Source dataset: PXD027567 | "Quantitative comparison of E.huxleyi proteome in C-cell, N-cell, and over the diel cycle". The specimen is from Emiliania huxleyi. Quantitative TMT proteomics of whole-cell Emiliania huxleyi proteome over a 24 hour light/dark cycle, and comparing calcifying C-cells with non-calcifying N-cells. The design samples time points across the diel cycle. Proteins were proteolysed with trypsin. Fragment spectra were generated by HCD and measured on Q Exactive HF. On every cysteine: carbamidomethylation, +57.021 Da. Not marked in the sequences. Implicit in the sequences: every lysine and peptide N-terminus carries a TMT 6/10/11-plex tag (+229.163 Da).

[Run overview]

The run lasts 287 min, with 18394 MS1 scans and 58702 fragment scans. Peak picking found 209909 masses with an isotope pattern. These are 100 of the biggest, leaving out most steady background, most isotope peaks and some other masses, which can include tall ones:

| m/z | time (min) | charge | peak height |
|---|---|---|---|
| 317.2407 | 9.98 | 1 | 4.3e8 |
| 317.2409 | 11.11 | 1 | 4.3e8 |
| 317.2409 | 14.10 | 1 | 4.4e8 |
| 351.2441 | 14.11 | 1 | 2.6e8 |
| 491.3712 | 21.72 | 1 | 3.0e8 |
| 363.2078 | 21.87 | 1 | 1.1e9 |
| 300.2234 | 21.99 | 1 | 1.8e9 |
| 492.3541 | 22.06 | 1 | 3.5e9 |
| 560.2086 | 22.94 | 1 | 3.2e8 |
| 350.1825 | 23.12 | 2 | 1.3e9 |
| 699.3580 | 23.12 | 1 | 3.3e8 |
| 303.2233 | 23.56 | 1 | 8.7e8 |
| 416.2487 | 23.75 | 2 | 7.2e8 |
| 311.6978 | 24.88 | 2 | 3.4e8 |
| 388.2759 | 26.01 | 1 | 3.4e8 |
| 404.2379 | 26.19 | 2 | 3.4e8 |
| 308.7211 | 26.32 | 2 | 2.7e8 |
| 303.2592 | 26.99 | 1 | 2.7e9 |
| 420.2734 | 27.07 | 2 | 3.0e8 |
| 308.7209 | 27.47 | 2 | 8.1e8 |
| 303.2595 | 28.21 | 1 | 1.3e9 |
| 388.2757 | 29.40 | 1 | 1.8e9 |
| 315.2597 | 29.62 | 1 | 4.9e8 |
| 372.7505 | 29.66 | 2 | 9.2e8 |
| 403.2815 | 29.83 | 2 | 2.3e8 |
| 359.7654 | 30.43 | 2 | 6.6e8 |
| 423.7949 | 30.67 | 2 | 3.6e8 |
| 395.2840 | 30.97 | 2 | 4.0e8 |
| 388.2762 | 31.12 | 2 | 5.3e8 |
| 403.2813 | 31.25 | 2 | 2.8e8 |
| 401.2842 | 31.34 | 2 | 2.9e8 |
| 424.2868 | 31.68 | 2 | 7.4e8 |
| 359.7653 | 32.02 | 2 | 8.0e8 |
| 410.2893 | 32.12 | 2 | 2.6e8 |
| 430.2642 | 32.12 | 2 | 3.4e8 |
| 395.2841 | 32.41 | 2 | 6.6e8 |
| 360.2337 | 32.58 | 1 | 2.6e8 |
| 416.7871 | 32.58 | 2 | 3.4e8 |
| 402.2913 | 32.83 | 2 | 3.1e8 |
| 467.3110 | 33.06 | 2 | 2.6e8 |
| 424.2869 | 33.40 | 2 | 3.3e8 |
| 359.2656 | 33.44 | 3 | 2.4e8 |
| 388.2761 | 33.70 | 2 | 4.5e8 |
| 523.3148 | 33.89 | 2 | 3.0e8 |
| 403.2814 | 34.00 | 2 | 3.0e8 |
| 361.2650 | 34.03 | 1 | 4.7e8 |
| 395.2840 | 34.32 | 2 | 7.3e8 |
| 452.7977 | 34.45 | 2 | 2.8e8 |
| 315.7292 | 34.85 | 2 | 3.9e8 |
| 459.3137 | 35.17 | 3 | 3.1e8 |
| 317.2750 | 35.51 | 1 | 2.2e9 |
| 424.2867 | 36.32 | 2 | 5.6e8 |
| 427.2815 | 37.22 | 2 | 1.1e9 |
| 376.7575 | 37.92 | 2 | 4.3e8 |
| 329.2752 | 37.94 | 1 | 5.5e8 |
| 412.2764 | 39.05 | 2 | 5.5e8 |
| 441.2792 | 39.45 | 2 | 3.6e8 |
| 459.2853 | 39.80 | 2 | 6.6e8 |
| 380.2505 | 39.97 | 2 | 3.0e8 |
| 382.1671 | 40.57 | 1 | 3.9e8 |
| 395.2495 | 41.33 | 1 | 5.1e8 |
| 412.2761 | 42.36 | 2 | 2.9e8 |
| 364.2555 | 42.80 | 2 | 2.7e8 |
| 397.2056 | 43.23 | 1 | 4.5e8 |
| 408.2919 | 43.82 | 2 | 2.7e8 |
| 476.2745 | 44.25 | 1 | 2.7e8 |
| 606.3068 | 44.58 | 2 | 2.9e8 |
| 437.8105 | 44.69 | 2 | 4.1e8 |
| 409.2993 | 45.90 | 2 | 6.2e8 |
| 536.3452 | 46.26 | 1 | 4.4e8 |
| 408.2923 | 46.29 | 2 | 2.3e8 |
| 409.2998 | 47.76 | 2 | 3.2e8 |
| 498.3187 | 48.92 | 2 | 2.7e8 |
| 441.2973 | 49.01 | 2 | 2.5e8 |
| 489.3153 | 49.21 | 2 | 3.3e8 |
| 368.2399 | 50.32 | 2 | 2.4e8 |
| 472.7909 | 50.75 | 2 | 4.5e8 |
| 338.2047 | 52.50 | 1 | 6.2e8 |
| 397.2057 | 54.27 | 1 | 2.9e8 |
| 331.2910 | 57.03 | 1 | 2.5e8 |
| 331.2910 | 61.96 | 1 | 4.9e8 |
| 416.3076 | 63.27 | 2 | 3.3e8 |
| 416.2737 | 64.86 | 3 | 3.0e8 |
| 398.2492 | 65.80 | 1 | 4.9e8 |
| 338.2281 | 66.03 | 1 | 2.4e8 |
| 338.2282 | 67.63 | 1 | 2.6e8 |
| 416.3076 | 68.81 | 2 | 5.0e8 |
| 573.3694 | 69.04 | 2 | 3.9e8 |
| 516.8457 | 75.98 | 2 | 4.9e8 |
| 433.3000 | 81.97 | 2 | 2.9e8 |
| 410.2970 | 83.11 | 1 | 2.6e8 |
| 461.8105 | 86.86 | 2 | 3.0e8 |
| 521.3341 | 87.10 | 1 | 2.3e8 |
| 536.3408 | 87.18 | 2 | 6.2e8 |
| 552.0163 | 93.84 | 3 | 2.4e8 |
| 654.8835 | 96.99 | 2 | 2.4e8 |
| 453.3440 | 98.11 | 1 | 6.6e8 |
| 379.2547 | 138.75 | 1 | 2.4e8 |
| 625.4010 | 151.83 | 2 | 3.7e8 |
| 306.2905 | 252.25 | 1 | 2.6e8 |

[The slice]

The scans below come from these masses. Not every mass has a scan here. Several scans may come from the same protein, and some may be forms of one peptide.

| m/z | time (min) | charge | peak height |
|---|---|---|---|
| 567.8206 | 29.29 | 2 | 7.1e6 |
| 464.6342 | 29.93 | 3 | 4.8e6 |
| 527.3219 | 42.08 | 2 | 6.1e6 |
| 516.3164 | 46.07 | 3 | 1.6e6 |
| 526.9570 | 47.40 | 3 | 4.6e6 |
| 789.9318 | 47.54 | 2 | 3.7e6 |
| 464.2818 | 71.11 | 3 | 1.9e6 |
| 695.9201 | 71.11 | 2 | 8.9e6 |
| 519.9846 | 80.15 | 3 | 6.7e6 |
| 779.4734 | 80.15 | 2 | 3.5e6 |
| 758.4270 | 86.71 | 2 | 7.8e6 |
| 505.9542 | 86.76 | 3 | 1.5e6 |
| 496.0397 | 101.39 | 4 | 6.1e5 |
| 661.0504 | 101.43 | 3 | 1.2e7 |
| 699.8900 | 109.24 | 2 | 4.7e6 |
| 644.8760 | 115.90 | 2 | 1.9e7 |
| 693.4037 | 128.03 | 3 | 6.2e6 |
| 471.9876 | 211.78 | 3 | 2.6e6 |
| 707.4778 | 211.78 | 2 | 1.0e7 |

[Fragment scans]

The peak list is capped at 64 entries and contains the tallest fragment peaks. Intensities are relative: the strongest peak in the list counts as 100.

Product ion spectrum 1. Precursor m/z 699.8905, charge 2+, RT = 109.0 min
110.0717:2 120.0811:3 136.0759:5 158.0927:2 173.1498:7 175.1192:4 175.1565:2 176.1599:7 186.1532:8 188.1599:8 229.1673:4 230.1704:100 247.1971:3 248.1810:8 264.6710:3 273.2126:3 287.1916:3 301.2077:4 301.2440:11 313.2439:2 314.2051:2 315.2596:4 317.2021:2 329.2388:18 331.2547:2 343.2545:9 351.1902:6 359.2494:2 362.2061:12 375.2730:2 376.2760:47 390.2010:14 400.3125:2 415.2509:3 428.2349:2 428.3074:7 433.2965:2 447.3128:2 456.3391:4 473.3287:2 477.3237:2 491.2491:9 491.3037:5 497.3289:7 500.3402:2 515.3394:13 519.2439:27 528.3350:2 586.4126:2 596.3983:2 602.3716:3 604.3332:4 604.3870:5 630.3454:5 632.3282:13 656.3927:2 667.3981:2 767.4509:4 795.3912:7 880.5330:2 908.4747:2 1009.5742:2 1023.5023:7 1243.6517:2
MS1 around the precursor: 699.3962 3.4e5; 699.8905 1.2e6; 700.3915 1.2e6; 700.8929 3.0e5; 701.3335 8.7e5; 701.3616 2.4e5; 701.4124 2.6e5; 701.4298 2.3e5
Assignments:
| m/z | ion |
|---|---|
| 230.1704 | intact tag |
| 376.2760 | y1 |
| 519.2439 | b2 |
| 390.2010 | b1 |
| 632.3282 | b3 |
| 362.2061 | a1 |
| 491.2491 | a2 |
| 795.3912 | b4 |
| 1023.5023 | b6 |
| 604.3870 | y3 |
| 491.3037 | y2 |
| 136.0759 | imm(Y) |
| 767.4509 | y4 |
| 604.3332 | a3 |
| 908.4747 | b5 |
| 880.5330 | y5 |
| 359.2494 | y1-NH3 |
| 1009.5742 | y6 |
ID: CEIYLDK (0.99)

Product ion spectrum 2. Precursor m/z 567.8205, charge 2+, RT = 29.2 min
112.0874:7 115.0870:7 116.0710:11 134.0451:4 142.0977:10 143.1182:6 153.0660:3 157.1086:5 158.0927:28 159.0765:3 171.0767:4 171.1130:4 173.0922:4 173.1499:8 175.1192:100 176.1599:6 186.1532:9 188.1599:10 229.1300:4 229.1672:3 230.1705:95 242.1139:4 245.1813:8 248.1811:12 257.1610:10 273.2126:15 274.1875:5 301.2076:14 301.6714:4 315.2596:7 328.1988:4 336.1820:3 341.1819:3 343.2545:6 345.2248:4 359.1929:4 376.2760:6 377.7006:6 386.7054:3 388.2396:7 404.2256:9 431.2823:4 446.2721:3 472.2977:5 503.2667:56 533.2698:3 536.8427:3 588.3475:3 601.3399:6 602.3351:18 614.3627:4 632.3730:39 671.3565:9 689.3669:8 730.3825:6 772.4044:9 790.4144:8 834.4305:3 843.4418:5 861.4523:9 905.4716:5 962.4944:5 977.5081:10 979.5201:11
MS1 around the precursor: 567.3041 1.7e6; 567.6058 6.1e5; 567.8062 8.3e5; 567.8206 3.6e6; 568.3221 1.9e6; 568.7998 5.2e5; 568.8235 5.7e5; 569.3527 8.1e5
Assignments:
| m/z | ion |
|---|---|
| 175.1192 | y1 |
| 230.1705 | intact tag |
| 503.2667 | b3 |
| 632.3730 | y6 |
| 158.0927 | y1-NH3 |
| 602.3351 | b4 |
| 273.2126 | a1 |
| 301.2076 | b1 |
| 257.1610 | y2-NH3 |
| 861.4523 | b7 |
| 671.3565 | b5-H2O |
| 772.4044 | b6-H2O |
| 689.3669 | b5 |
| 790.4144 | b6 |
| 112.0874 | imm(R-NH3) |
| 388.2396 | b2 |
| 143.1182 | int. AV-CO |
| 843.4418 | b7-H2O |
| 157.1086 | y1-H2O |
| 274.1875 | y2 |
| 345.2248 | y3 |
| 359.1929 | int. VSTA |
| 328.1988 | y3-NH3 |
| 171.1130 | int. AV |
| 614.3627 | y6-H2O |
| 173.0922 | int. TA |
| 446.2721 | y4 |
| 834.4305 | y8 |
ID: ASDVSTAVR (0.99)

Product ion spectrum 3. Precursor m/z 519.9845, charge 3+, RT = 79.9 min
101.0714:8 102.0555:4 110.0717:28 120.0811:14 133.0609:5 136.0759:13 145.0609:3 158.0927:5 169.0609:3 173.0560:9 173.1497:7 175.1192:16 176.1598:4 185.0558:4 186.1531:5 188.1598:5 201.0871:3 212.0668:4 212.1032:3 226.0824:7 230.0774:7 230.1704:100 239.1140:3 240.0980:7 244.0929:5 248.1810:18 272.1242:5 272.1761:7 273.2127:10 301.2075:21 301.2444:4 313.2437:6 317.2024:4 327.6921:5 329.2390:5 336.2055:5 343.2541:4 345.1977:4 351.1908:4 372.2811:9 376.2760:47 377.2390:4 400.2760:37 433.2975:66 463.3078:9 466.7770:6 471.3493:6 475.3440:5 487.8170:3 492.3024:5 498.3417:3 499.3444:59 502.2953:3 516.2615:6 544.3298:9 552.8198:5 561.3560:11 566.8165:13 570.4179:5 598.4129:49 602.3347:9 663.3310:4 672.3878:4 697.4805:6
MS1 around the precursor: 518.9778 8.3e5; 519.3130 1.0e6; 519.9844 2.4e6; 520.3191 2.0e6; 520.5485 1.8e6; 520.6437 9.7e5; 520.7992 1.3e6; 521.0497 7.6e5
Assignments:
| m/z | ion |
|---|---|
| 230.1704 | intact tag |
| 433.2975 | y2 |
| 499.3444 | b3 |
| 598.4129 | b4 |
| 376.2760 | y1 |
| 400.2760 | b2 |
| 301.2075 | b1 |
| 561.3560 | y3 |
| 273.2127 | a1 |
| 173.0560 | int. GD |
| 372.2811 | a2 |
| 544.3298 | y3-NH3 |
| 101.0714 | imm(Q) |
| 471.3493 | a3 |
| 697.4805 | b5 |
| 272.1242 | int. VGD |
| 244.0929 | int. DQ |
| 570.4179 | a4 |
| 672.3878 | y4-NH3 |
| 145.0609 | int. GD-CO |
ID: AVVVVGDQQGK (0.99)

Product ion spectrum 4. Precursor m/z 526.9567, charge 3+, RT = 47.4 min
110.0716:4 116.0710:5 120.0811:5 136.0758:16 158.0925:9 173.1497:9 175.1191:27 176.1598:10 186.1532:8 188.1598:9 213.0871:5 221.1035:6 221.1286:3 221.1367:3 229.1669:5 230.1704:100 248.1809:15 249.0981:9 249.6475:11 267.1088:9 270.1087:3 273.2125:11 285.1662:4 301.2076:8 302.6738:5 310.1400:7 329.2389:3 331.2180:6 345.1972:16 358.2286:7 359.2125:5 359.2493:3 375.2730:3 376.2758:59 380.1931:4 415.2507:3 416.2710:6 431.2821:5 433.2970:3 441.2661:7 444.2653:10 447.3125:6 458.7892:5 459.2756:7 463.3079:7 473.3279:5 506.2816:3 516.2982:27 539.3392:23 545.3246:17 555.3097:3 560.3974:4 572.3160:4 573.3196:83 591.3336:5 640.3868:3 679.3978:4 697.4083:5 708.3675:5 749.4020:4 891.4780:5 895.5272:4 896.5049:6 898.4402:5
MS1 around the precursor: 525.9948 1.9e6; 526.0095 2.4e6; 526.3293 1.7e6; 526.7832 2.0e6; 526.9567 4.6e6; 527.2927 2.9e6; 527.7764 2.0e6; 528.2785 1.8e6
Assignments:
| m/z | ion |
|---|---|
| 230.1704 | intact tag |
| 573.3196 | b5 |
| 376.2758 | y1 |
| 516.2982 | b4 |
| 539.3392 | y2 |
| 545.3246 | a5 |
| 136.0758 | imm(Y) |
| 273.2125 | a1 |
| 301.2076 | b1 |
| 310.1400 | int. PPD |
| 358.2286 | b2 |
| 459.2756 | b3 |
| 441.2661 | b3-H2O |
| 431.2821 | a3 |
| 891.4780 | y6-H2O |
| 213.0871 | int. PD |
| 697.4083 | y4 |
| 679.3978 | y4-H2O |
| 270.1087 | int. PDG |
| 359.2493 | y1-NH3 |
| 640.3868 | y3 |
| 555.3097 | b5-H2O |
ID: AGTGGPPDGTYK (0.99)

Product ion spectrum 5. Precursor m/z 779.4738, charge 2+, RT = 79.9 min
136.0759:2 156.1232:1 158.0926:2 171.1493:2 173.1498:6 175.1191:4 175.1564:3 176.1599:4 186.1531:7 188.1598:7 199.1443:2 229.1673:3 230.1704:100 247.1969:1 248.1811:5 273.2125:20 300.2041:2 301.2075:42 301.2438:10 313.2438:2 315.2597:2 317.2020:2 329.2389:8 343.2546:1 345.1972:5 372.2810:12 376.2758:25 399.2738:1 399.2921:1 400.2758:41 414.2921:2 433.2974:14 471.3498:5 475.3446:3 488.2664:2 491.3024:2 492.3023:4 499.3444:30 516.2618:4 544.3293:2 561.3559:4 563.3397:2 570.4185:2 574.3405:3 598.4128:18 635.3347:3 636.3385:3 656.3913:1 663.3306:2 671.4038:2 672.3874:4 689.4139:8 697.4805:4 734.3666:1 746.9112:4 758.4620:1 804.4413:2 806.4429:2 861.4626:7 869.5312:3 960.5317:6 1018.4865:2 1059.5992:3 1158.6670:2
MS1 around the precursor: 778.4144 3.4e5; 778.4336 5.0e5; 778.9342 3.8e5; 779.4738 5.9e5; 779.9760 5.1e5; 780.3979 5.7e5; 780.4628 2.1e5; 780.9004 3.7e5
Same neutral mass as scan 3, at another charge and at about the same time. Recurring here: that scan's b1, b2, b3, b4, b5, y1, y2 and y3.
Assignments:
| m/z | ion |
|---|---|
| 230.1704 | intact tag |
| 301.2075 | b1 |
| 400.2758 | b2 |
| 499.3444 | b3 |
| 376.2758 | y1 |
| 273.2125 | a1 |
| 598.4128 | b4 |
| 433.2974 | y2 |
| 372.2810 | a2 |
| 689.4139 | y4 |
| 861.4626 | y6 |
| 960.5317 | y7 |
| 471.3498 | a3 |
| 697.4805 | b5 |
| 561.3559 | y3 |
| 672.3874 | y4-NH3 |
| 1059.5992 | y8 |
| 869.5312 | b7 |
| 171.1493 | int. VV-CO |
| 804.4413 | y5 |
| 544.3293 | y3-NH3 |
| 570.4185 | a4 |
| 671.4038 | y4-H2O |
| 199.1443 | int. VV |
| 1158.6670 | y9 |
ID: AVVVVGDQQGK (0.99)

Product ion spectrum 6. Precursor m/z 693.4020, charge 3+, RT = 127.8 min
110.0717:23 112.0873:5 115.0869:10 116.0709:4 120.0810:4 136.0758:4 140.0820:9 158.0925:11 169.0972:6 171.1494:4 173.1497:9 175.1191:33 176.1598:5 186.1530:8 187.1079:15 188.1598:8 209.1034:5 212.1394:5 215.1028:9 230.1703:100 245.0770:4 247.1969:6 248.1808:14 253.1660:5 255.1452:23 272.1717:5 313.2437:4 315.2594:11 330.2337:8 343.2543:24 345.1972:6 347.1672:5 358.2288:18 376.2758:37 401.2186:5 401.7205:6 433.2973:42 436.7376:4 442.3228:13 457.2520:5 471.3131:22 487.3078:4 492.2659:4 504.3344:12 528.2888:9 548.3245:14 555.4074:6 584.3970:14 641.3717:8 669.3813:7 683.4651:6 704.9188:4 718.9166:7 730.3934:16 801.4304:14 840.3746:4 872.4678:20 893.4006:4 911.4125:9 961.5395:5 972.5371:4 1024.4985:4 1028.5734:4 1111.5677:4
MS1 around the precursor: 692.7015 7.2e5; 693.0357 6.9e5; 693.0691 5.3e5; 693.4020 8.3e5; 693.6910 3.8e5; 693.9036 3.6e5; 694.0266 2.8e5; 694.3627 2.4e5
Assignments:
| m/z | ion |
|---|---|
| 230.1703 | intact tag |
| 175.1191 | y1 |
| 343.2543 | b1 |
| 255.1452 | y2-NH3 |
| 442.3228 | b2 |
| 158.0925 | y1-NH3 |
| 315.2594 | a1 |
| 528.2888 | y6 |
| 641.3717 | y7 |
| 718.9166 | b12++ |
| 669.3813 | b11++ |
| 555.4074 | b3 |
| 272.1717 | y2 |
| 457.2520 | y5 |
| 112.0873 | imm(R-NH3) |
| 1111.5677 | y12 |
ID: LVLRPSAPGCGVIAGGAPR via the M+1 peak (0.99)

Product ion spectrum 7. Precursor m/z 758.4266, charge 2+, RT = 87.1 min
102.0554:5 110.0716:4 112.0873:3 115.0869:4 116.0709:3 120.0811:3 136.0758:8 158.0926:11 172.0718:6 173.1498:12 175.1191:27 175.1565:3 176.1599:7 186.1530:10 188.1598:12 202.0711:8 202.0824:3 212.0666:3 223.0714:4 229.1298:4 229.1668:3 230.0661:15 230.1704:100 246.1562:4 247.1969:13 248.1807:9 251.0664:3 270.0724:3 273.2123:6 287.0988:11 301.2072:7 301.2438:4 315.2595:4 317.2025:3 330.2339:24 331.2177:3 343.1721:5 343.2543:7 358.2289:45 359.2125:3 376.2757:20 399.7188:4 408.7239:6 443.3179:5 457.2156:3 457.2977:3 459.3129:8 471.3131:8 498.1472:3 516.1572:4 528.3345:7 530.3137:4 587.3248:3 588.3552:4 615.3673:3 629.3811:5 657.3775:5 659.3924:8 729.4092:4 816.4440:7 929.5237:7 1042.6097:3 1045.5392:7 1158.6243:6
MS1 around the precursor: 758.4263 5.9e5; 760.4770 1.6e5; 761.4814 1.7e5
Assignments:
| m/z | ion |
|---|---|
| 230.1704 | intact tag |
| 358.2289 | b1 |
| 175.1191 | y1 |
| 330.2339 | a1 |
| 158.0926 | y1-NH3 |
| 471.3131 | b2 |
| 1045.5392 | y10 |
| 816.4440 | b6 |
| 929.5237 | b7 |
| 528.3345 | b3 |
| 1158.6243 | y11 |
| 443.3179 | a2 |
| 343.1721 | y3-NH3 |
| 729.4092 | b5 |
| 246.1562 | y2 |
| 229.1298 | y2-NH3 |
| 615.3673 | b4 |
| 112.0873 | imm(R-NH3) |
| 1042.6097 | b8 |
| 457.2156 | y4-NH3 |
| 587.3248 | y5 |
ID: QLGSNSLLNNAR (0.99)

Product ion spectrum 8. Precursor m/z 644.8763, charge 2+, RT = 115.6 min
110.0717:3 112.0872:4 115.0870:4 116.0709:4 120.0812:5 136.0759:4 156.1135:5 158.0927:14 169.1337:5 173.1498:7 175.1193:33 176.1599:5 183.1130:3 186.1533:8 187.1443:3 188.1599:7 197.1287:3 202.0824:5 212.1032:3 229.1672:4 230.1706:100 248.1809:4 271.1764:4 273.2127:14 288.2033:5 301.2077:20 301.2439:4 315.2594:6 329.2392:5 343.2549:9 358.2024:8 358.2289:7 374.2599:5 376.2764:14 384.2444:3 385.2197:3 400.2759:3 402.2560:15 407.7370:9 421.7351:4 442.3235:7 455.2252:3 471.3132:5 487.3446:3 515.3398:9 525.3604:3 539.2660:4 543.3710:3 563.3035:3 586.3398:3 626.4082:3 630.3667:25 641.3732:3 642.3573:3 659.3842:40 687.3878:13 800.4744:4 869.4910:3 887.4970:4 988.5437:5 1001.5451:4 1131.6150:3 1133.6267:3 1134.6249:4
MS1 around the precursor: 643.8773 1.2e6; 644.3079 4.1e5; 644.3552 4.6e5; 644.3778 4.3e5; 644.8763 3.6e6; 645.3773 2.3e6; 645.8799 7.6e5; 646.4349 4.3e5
Assignments:
| m/z | ion |
|---|---|
| 230.1706 | intact tag |
| 659.3842 | y6 |
| 175.1193 | y1 |
| 630.3667 | b4 |
| 301.2077 | b1 |
| 402.2560 | b2 |
| 273.2127 | a1 |
| 158.0927 | y1-NH3 |
| 687.3878 | b5 |
| 515.3398 | b3 |
| 202.0824 | int. SN |
| 374.2599 | a2 |
| 288.2033 | y2 |
| 988.5437 | y9 |
| 800.4744 | b6 |
| 271.1764 | y2-NH3 |
| 1001.5451 | b8 |
| 887.4970 | b7 |
| 112.0872 | imm(R-NH3) |
| 385.2197 | y3-NH3 |
| 642.3573 | y6-NH3 |
| 869.4910 | b7-H2O |
| 384.2444 | b2-H2O |
| 641.3732 | y6-H2O |
| 487.3446 | a3 |
ID: ATIDGLSNLR (0.99)

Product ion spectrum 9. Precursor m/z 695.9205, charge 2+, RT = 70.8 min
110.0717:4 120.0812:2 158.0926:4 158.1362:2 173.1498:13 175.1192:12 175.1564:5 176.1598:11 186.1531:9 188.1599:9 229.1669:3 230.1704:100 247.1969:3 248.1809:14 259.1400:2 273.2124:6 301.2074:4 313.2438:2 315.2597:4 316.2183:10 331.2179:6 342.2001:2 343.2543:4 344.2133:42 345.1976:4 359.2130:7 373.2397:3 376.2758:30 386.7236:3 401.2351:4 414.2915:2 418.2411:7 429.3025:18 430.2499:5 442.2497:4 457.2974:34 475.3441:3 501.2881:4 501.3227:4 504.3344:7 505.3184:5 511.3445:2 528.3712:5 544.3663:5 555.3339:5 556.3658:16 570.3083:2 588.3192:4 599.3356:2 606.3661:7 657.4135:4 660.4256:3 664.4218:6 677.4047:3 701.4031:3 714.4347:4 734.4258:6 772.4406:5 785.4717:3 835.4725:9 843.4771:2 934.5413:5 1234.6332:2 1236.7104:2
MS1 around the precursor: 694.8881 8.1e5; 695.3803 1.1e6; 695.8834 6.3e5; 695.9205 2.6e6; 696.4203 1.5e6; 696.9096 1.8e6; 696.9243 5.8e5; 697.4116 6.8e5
Assignments:
| m/z | ion |
|---|---|
| 230.1704 | intact tag |
| 344.2133 | b1 |
| 457.2974 | b2 |
| 376.2758 | y1 |
| 429.3025 | a2 |
| 556.3658 | b3 |
| 316.2183 | a1 |
| 835.4725 | y6 |
| 418.2411 | y6++ |
| 606.3661 | y3 |
| 734.4258 | y5 |
| 505.3184 | y2 |
| 934.5413 | y7 |
| 528.3712 | a3 |
| 714.4347 | b5 |
| 657.4135 | b4 |
| 785.4717 | b6 |
| 677.4047 | y4 |
ID: NLVTGATEK (0.99)

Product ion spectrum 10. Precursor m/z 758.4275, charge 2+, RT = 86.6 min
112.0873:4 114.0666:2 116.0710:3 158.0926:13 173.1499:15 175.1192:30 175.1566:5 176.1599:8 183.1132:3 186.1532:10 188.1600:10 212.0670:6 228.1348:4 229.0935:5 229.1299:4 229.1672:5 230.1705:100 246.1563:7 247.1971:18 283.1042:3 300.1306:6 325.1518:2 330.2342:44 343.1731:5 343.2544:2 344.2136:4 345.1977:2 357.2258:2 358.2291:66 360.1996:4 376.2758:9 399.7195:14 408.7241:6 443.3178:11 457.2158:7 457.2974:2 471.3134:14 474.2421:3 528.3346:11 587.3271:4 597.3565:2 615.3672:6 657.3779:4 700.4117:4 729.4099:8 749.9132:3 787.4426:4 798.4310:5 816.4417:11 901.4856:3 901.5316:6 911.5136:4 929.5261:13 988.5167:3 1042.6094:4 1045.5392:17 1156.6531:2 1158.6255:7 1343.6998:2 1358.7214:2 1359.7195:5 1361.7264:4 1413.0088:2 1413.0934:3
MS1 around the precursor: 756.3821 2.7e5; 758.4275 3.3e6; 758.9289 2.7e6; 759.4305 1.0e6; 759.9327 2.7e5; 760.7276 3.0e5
Same precursor as scan 7. Shared peaks include scan 7's b6, b7, b8, y1, y2, y5, y10 and y11.
Assignments:
| m/z | ion |
|---|---|
| 230.1705 | intact tag |
| 358.2291 | b1 |
| 330.2342 | a1 |
| 175.1192 | y1 |
| 1045.5392 | y10 |
| 471.3134 | b2 |
| 158.0926 | y1-NH3 |
| 929.5261 | b7 |
| 816.4417 | b6 |
| 528.3346 | b3 |
| 443.3178 | a2 |
| 729.4099 | b5 |
| 1158.6255 | y11 |
| 246.1563 | y2 |
| 457.2158 | y4-NH3 |
| 901.5316 | a7 |
| 300.1306 | int. NNA |
| 615.3672 | b4 |
| 229.0935 | int. NN |
| 343.1731 | y3-NH3 |
| 798.4310 | b6-H2O |
| 360.1996 | y3 |
| 229.1299 | y2-NH3 |
| 1042.6094 | b8 |
| 587.3271 | y5 |
| 911.5136 | b7-H2O |
| 787.4426 | y7 |
| 228.1348 | int. LN |
| 700.4117 | y6 |
| 112.0873 | imm(R-NH3) |
| 988.5167 | y9 |
| 901.4856 | y8 |
| 474.2421 | y4 |
| 749.9132 | prec-NH3++ |
| 597.3565 | b4-H2O |
| 1156.6531 | b9 |
ID: QLGSNSLLNNAR (0.99)

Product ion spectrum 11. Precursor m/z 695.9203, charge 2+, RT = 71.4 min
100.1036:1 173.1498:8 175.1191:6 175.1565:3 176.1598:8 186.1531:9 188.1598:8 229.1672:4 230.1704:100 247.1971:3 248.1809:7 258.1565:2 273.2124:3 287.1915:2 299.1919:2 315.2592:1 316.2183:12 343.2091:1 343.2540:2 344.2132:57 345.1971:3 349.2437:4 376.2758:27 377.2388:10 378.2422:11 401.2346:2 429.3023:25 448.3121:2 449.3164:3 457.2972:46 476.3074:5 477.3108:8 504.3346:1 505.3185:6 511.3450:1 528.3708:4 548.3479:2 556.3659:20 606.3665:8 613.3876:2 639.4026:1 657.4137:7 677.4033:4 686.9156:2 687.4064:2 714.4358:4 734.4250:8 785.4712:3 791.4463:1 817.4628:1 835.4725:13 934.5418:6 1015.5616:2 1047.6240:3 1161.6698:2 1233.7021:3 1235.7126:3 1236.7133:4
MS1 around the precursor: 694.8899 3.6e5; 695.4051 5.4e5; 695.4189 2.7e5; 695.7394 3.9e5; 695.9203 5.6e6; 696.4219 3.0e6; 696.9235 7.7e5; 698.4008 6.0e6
The same precursor as scan 9. Recurring here: scan 9's b6, y1, y2, y3, y4, y5, y6 and y7.
Assignments:
| m/z | ion |
|---|---|
| 230.1704 | intact tag |
| 344.2132 | b1 |
| 457.2972 | b2 |
| 376.2758 | y1 |
| 429.3023 | a2 |
| 556.3659 | b3 |
| 835.4725 | y6 |
| 316.2183 | a1 |
| 734.4250 | y5 |
| 606.3665 | y3 |
| 657.4137 | b4 |
| 934.5418 | y7 |
| 505.3185 | y2 |
| 528.3708 | a3 |
| 714.4358 | b5 |
| 677.4033 | y4 |
| 1047.6240 | y8 |
| 785.4712 | b6 |
| 687.4064 | prec-NH3++ |
| 1015.5616 | b8 |
| 686.9156 | prec-H2O++ |
| 817.4628 | y6-H2O |
| 639.4026 | b4-H2O |
ID: NLVTGATEK (0.99)

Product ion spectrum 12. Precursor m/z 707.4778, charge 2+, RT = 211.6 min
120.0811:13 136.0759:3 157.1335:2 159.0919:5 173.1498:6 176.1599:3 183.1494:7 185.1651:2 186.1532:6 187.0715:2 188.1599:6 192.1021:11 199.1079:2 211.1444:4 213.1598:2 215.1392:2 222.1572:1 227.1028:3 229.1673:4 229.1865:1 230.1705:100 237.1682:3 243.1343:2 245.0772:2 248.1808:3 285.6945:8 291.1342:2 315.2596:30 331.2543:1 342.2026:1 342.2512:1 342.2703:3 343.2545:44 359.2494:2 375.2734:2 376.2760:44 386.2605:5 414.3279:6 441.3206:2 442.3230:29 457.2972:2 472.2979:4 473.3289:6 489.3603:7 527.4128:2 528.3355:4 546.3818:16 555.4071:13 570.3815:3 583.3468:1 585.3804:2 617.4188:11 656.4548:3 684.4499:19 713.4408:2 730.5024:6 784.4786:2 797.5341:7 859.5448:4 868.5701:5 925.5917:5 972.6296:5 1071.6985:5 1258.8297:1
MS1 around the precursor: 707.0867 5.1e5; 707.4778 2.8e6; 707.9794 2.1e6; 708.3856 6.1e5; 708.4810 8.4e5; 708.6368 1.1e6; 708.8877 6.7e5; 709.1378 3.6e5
Assignments:
| m/z | ion |
|---|---|
| 230.1705 | intact tag |
| 343.2545 | b1 |
| 376.2760 | y1 |
| 315.2596 | a1 |
| 442.3230 | b2 |
| 684.4499 | b4 |
| 546.3818 | y3 |
| 555.4071 | b3 |
| 617.4188 | y4 |
| 489.3603 | y2 |
| 797.5341 | b5 |
| 414.3279 | a2 |
| 730.5024 | y5 |
| 972.6296 | y7 |
| 868.5701 | b6 |
| 925.5917 | b7 |
| 1071.6985 | y8 |
| 859.5448 | y6 |
| 656.4548 | a4 |
| 213.1598 | int. VL |
| 215.1392 | int. LE-CO |
| 185.1651 | int. VL-CO |
| 243.1343 | int. LE |
| 359.2494 | y1-NH3 |
| 527.4128 | a3 |
| 342.2026 | int. VLE |
ID: IVLELAGIK (0.99)

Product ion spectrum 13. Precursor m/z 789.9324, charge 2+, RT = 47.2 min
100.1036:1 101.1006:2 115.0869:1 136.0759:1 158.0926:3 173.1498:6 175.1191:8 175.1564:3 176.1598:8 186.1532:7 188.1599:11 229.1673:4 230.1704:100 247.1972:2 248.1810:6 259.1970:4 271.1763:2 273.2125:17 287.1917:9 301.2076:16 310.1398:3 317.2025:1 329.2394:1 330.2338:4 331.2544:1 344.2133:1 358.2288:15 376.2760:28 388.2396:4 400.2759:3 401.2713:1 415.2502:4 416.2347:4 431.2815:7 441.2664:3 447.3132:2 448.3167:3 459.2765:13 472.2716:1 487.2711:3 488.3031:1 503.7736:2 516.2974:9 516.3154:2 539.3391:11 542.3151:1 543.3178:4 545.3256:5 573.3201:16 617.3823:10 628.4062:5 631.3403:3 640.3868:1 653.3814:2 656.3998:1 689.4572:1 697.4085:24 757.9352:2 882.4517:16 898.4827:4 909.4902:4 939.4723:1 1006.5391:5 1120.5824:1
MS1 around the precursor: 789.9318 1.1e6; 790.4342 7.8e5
Same neutral mass as scan 4, at another charge and at about the same time. The peaks in common include that scan's b2, b3, b4, b5, y1, y2, y3 and y4.
Assignments:
| m/z | ion |
|---|---|
| 230.1704 | intact tag |
| 376.2760 | y1 |
| 697.4085 | y4 |
| 273.2125 | a1 |
| 573.3201 | b5 |
| 882.4517 | b8 |
| 301.2076 | b1 |
| 358.2288 | b2 |
| 459.2765 | b3 |
| 539.3391 | y2 |
| 516.2974 | b4 |
| 431.2815 | a3 |
| 1006.5391 | y7 |
| 545.3256 | a5 |
| 909.4902 | y6 |
| 330.2338 | a2 |
| 310.1398 | int. PPD |
| 441.2664 | b3-H2O |
| 503.7736 | y7++ |
| 136.0759 | imm(Y) |
| 488.3031 | a4 |
| 939.4723 | b9 |
| 640.3868 | y3 |
| 1120.5824 | y9 |
ID: AGTGGPPDGTYK (0.99)

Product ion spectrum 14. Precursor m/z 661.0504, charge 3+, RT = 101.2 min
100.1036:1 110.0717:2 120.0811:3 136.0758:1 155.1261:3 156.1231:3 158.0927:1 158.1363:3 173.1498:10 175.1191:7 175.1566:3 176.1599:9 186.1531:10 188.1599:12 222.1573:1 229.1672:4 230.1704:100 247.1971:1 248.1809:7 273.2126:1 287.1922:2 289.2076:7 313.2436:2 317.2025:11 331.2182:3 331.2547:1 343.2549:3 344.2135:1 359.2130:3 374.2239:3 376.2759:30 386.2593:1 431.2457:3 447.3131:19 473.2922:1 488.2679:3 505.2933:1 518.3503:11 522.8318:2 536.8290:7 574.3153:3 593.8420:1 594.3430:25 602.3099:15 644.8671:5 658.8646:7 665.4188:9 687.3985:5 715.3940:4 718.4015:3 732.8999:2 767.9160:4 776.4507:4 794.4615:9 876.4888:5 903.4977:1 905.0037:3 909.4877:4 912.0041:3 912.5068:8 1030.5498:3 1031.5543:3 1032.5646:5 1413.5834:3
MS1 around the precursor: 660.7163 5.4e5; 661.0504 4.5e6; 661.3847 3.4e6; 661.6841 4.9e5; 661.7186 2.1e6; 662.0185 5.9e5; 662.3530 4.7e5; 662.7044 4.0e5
Assignments:
| m/z | ion |
|---|---|
| 230.1704 | intact tag |
| 376.2759 | y1 |
| 594.3430 | b8++ |
| 447.3131 | y2 |
| 602.3099 | b5 |
| 518.3503 | y3 |
| 317.2025 | b1 |
| 794.4615 | y5 |
| 665.4188 | y4 |
| 658.8646 | b9++ |
| 289.2076 | a1 |
| 536.8290 | b7++ |
| 687.3985 | a6 |
| 776.4507 | y5-H2O |
| 715.3940 | b6 |
| 767.9160 | b11++ |
| 909.4877 | y6 |
| 374.2239 | b2 |
| 431.2457 | b3 |
| 574.3153 | a5 |
| 488.2679 | b4 |
| 120.0811 | imm(F) |
| 473.2922 | int. KD |
ID: SGGGNIKDEFAAK (0.99)

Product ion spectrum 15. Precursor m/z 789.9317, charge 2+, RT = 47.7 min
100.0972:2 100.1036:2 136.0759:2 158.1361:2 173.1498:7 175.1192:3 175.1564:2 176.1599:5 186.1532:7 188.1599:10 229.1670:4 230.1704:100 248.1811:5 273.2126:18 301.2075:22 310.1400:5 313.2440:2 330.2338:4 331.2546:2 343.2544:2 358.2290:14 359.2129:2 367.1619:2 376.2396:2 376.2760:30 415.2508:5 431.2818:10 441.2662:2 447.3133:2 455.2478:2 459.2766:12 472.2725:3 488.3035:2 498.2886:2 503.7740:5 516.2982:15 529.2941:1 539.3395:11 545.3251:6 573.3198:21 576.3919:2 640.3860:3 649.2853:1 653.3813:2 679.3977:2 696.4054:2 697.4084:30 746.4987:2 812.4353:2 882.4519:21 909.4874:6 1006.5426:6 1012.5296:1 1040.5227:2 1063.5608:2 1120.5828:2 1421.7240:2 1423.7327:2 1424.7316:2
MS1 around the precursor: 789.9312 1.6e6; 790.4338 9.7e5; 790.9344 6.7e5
The same neutral mass as scan 4, at another charge and at about the same time. The peaks in common include scan 4's b2, b3, b4, b5, y1, y2, y3 and y4.
Assignments:
| m/z | ion |
|---|---|
| 230.1704 | intact tag |
| 697.4084 | y4 |
| 376.2760 | y1 |
| 301.2075 | b1 |
| 882.4519 | b8 |
| 573.3198 | b5 |
| 273.2126 | a1 |
| 516.2982 | b4 |
| 358.2290 | b2 |
| 459.2766 | b3 |
| 539.3395 | y2 |
| 431.2818 | a3 |
| 1006.5426 | y7 |
| 545.3251 | a5 |
| 909.4874 | y6 |
| 503.7740 | y7++ |
| 310.1400 | int. PPD |
| 330.2338 | a2 |
| 640.3860 | y3 |
| 1120.5828 | y9 |
| 679.3977 | y4-H2O |
| 136.0759 | imm(Y) |
| 488.3035 | a4 |
| 1040.5227 | b10 |
| 812.4353 | y5 |
| 1063.5608 | y8 |
| 367.1619 | int. GPPD |
| 441.2662 | b3-H2O |
| 498.2886 | b4-H2O |
| 455.2478 | y6++ |
| 1012.5296 | a10 |
ID: AGTGGPPDGTYK (0.99)

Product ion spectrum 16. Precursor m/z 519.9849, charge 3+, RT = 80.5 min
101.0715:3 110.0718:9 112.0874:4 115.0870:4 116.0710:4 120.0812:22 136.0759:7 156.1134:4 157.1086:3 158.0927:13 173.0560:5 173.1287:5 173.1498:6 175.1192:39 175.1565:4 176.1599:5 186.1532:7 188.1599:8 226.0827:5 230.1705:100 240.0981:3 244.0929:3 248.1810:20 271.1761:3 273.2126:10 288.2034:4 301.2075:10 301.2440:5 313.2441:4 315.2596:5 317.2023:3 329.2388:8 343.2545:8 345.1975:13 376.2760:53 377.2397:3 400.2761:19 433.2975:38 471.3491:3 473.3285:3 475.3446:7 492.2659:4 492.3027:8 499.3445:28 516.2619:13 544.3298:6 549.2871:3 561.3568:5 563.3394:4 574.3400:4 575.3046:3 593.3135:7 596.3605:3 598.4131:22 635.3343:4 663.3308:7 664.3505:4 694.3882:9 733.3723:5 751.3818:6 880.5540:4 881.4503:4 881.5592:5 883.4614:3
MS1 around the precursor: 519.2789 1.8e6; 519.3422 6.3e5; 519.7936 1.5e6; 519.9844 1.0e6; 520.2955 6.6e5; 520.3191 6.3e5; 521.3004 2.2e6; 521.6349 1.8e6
Same neutral mass as scan 5, in a different charge state. Recurring here: scan 5's b1, b2, b3, b4, y1, y2 and y3.
Assignments:
| m/z | ion |
|---|---|
| 230.1705 | intact tag |
| 376.2760 | y1 |
| 433.2975 | y2 |
| 499.3445 | b3 |
| 598.4131 | b4 |
| 400.2761 | b2 |
| 301.2075 | b1 |
| 273.2126 | a1 |
| 544.3298 | y3-NH3 |
| 561.3568 | y3 |
| 471.3491 | a3 |
| 101.0715 | imm(Q) |
ID: AVVVVGDQQGK (0.99)

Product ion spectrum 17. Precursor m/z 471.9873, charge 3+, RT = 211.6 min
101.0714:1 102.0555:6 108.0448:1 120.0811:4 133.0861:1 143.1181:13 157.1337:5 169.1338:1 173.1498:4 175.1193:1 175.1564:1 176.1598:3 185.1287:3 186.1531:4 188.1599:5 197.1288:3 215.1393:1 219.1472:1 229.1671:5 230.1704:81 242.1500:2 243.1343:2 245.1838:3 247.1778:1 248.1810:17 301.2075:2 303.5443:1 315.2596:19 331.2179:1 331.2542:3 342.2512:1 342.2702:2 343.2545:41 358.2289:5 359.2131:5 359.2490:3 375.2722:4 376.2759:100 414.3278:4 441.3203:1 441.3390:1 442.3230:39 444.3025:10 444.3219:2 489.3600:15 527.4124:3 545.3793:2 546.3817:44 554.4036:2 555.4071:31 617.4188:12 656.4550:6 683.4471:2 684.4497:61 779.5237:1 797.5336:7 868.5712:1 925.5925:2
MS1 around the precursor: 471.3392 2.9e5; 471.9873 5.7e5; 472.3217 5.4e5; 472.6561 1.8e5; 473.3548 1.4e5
Same neutral mass as scan 12, in a different charge state and at about the same time. Shared peaks include that scan's b4, b5, b6, b7, y1, y2, y3 and y4.
Assignments:
| m/z | ion |
|---|---|
| 376.2759 | y1 |
| 230.1704 | intact tag |
| 684.4497 | b4 |
| 546.3817 | y3 |
| 343.2545 | b1 |
| 442.3230 | b2 |
| 555.4071 | b3 |
| 315.2596 | a1 |
| 489.3600 | y2 |
| 617.4188 | y4 |
| 797.5336 | b5 |
| 102.0555 | imm(E) |
| 656.4550 | a4 |
| 157.1337 | int. LA-CO |
| 414.3278 | a2 |
| 359.2490 | y1-NH3 |
| 185.1287 | int. LA |
| 245.1838 | y2++ |
| 527.4124 | a3 |
| 242.1500 | int. LAG |
| 925.5925 | b7 |
| 243.1343 | int. LE |
| 868.5712 | b6 |
| 215.1393 | int. LE-CO |
| 779.5237 | b5-H2O |
ID: IVLELAGIK (0.99)

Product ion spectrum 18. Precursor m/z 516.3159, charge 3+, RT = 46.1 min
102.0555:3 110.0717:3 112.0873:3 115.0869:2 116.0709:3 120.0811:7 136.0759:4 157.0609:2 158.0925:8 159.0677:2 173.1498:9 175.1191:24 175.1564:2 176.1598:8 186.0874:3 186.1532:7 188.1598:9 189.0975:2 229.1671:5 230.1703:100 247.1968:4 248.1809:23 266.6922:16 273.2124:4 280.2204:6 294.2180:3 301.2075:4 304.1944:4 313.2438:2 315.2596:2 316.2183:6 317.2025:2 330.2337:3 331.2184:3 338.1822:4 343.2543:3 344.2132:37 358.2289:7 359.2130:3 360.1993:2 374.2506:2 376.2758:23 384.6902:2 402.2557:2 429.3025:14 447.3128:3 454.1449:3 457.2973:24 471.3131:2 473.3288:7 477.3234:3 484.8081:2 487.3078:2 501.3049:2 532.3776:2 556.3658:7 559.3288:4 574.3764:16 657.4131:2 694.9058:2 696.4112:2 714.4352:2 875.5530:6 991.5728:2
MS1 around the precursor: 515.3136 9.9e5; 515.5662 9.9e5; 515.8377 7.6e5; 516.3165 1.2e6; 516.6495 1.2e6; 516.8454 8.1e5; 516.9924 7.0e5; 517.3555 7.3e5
Compared with scan 9, this peptide measures about 156.10 Da heavier. Recurring here: that scan's b1, b2, b3, b4 and b5. Shifted by that mass: scan 9's y1 to 532.3776 (y2 here), y6 to 991.5728 (y7 here).
Assignments:
| m/z | ion |
|---|---|
| 230.1703 | intact tag |
| 344.2132 | b1 |
| 175.1191 | y1 |
| 457.2973 | b2 |
| 266.6922 | y2++ |
| 429.3025 | a2 |
| 158.0925 | y1-NH3 |
| 556.3658 | b3 |
| 316.2183 | a1 |
| 112.0873 | imm(R-NH3) |
| 102.0555 | imm(E) |
| 714.4352 | b5 |
| 991.5728 | y7 |
| 657.4131 | b4 |
| 532.3776 | y2 |
ID: NLVTGATEKR (0.99)

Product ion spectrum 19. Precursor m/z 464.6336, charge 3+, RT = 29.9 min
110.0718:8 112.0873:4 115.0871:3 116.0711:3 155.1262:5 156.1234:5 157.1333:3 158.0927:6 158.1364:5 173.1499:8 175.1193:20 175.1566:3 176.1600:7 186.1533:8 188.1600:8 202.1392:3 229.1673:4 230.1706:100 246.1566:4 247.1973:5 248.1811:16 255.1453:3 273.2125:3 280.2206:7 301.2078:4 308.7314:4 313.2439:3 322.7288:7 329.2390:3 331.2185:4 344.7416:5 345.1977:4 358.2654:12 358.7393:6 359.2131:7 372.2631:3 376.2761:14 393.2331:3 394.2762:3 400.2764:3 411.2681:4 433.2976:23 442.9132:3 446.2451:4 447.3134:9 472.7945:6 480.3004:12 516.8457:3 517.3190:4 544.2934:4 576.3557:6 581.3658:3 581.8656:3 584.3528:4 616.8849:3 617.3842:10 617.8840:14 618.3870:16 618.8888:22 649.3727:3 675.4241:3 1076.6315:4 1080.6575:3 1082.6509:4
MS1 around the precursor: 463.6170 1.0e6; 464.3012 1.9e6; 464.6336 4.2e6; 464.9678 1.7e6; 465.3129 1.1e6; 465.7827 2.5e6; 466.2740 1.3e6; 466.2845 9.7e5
Assignments:
| m/z | ion |
|---|---|
| 230.1706 | intact tag |
| 433.2976 | y2 |
| 376.2761 | y1 |
| 358.2654 | y1-H2O |
| 480.3004 | b5++ |
| 322.7288 | b2++ |
| 372.2631 | b3++ |
| 649.3727 | y4 |
ID: KGVTDGK (0.90)

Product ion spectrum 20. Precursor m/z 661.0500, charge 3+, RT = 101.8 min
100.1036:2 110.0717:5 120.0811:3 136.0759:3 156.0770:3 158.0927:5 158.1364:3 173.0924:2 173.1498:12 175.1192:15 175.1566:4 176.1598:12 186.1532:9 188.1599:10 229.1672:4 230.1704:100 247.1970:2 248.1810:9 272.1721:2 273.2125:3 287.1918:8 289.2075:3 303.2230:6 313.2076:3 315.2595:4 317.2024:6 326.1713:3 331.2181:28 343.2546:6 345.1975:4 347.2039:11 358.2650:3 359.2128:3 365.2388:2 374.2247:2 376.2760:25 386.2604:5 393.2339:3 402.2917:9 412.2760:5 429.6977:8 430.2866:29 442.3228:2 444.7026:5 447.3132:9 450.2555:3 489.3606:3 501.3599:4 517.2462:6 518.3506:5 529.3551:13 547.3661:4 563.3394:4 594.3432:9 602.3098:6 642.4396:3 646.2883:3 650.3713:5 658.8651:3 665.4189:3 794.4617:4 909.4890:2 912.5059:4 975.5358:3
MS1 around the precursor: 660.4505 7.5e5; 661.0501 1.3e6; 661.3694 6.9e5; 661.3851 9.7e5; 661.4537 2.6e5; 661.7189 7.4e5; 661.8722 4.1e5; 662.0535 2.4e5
The same precursor as scan 14. The peaks in common include that scan's b8++, b9++, y1, y2, y3, y4, y5 and y6.
Assignments:
| m/z | ion |
|---|---|
| 230.1704 | intact tag |
| 430.2866 | y2-NH3 |
| 376.2760 | y1 |
| 594.3432 | b8++ |
| 447.3132 | y2 |
| 602.3098 | b5 |
| 317.2024 | b1 |
| 518.3506 | y3 |
| 794.4617 | y5 |
| 665.4189 | y4 |
| 120.0811 | imm(F) |
| 289.2075 | a1 |
| 658.8651 | b9++ |
| 358.2650 | y1-H2O |
| 909.4890 | y6 |
| 374.2247 | b2 |
ID: SGGGNIKDEFAAK (0.99)

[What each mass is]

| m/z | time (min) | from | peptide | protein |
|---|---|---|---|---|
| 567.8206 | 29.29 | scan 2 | ASDVSTAVR | rps5 |
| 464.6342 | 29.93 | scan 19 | KGVTDGK | rps5 |
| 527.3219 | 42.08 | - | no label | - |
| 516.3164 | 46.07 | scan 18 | NLVTGATEKR | Peptidyl-prolyl cis-trans isomerase (R1E946) |
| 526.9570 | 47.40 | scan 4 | AGTGGPPDGTYK | Peptidyl-prolyl cis-trans isomerase (R1E946) |
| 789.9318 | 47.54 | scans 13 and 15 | AGTGGPPDGTYK | Peptidyl-prolyl cis-trans isomerase (R1E946) |
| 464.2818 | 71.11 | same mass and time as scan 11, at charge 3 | NLVTGATEK | Peptidyl-prolyl cis-trans isomerase (R1E946) |
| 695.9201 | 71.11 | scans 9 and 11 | NLVTGATEK | Peptidyl-prolyl cis-trans isomerase (R1E946) |
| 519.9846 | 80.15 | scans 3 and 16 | AVVVVGDQQGK | rps5 |
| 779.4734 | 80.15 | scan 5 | AVVVVGDQQGK | rps5 |
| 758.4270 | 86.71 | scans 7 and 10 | QLGSNSLLNNAR | rps5 |
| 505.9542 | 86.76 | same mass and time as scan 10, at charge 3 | QLGSNSLLNNAR | rps5 |
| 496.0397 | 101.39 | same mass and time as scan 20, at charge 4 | SGGGNIKDEFAAK | Peptidyl-prolyl cis-trans isomerase (R1E946) |
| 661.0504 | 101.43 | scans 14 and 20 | SGGGNIKDEFAAK | Peptidyl-prolyl cis-trans isomerase (R1E946) |
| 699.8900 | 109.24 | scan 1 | CEIYLDK | Peptidyl-prolyl cis-trans isomerase (R1E946) |
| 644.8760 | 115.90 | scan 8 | ATIDGLSNLR | rps5 |
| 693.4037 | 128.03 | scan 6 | LVLRPSAPGCGVIAGGAPR via the M+1 peak | rps5 |
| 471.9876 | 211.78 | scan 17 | IVLELAGIK | rps5 |
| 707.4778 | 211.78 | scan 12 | IVLELAGIK | rps5 |

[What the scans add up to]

- Scans 1, 4, 9, 11, 13, 14, 15, 18 and 20: 5 peptides of Peptidyl-prolyl cis-trans isomerase (EMIHUDRAFT_414143, R1E946). These scans cover residues 17-23 and 69-103 of its 186 residues.
- Scans 2, 3, 5, 6, 7, 8, 10, 12, 16, 17 and 19: 7 peptides of Small ribosomal subunit protein uS5c (rps5, Q4G352). These scans cover residues 41-51, 59-74, 101-128 and 134-155 of its 159 residues.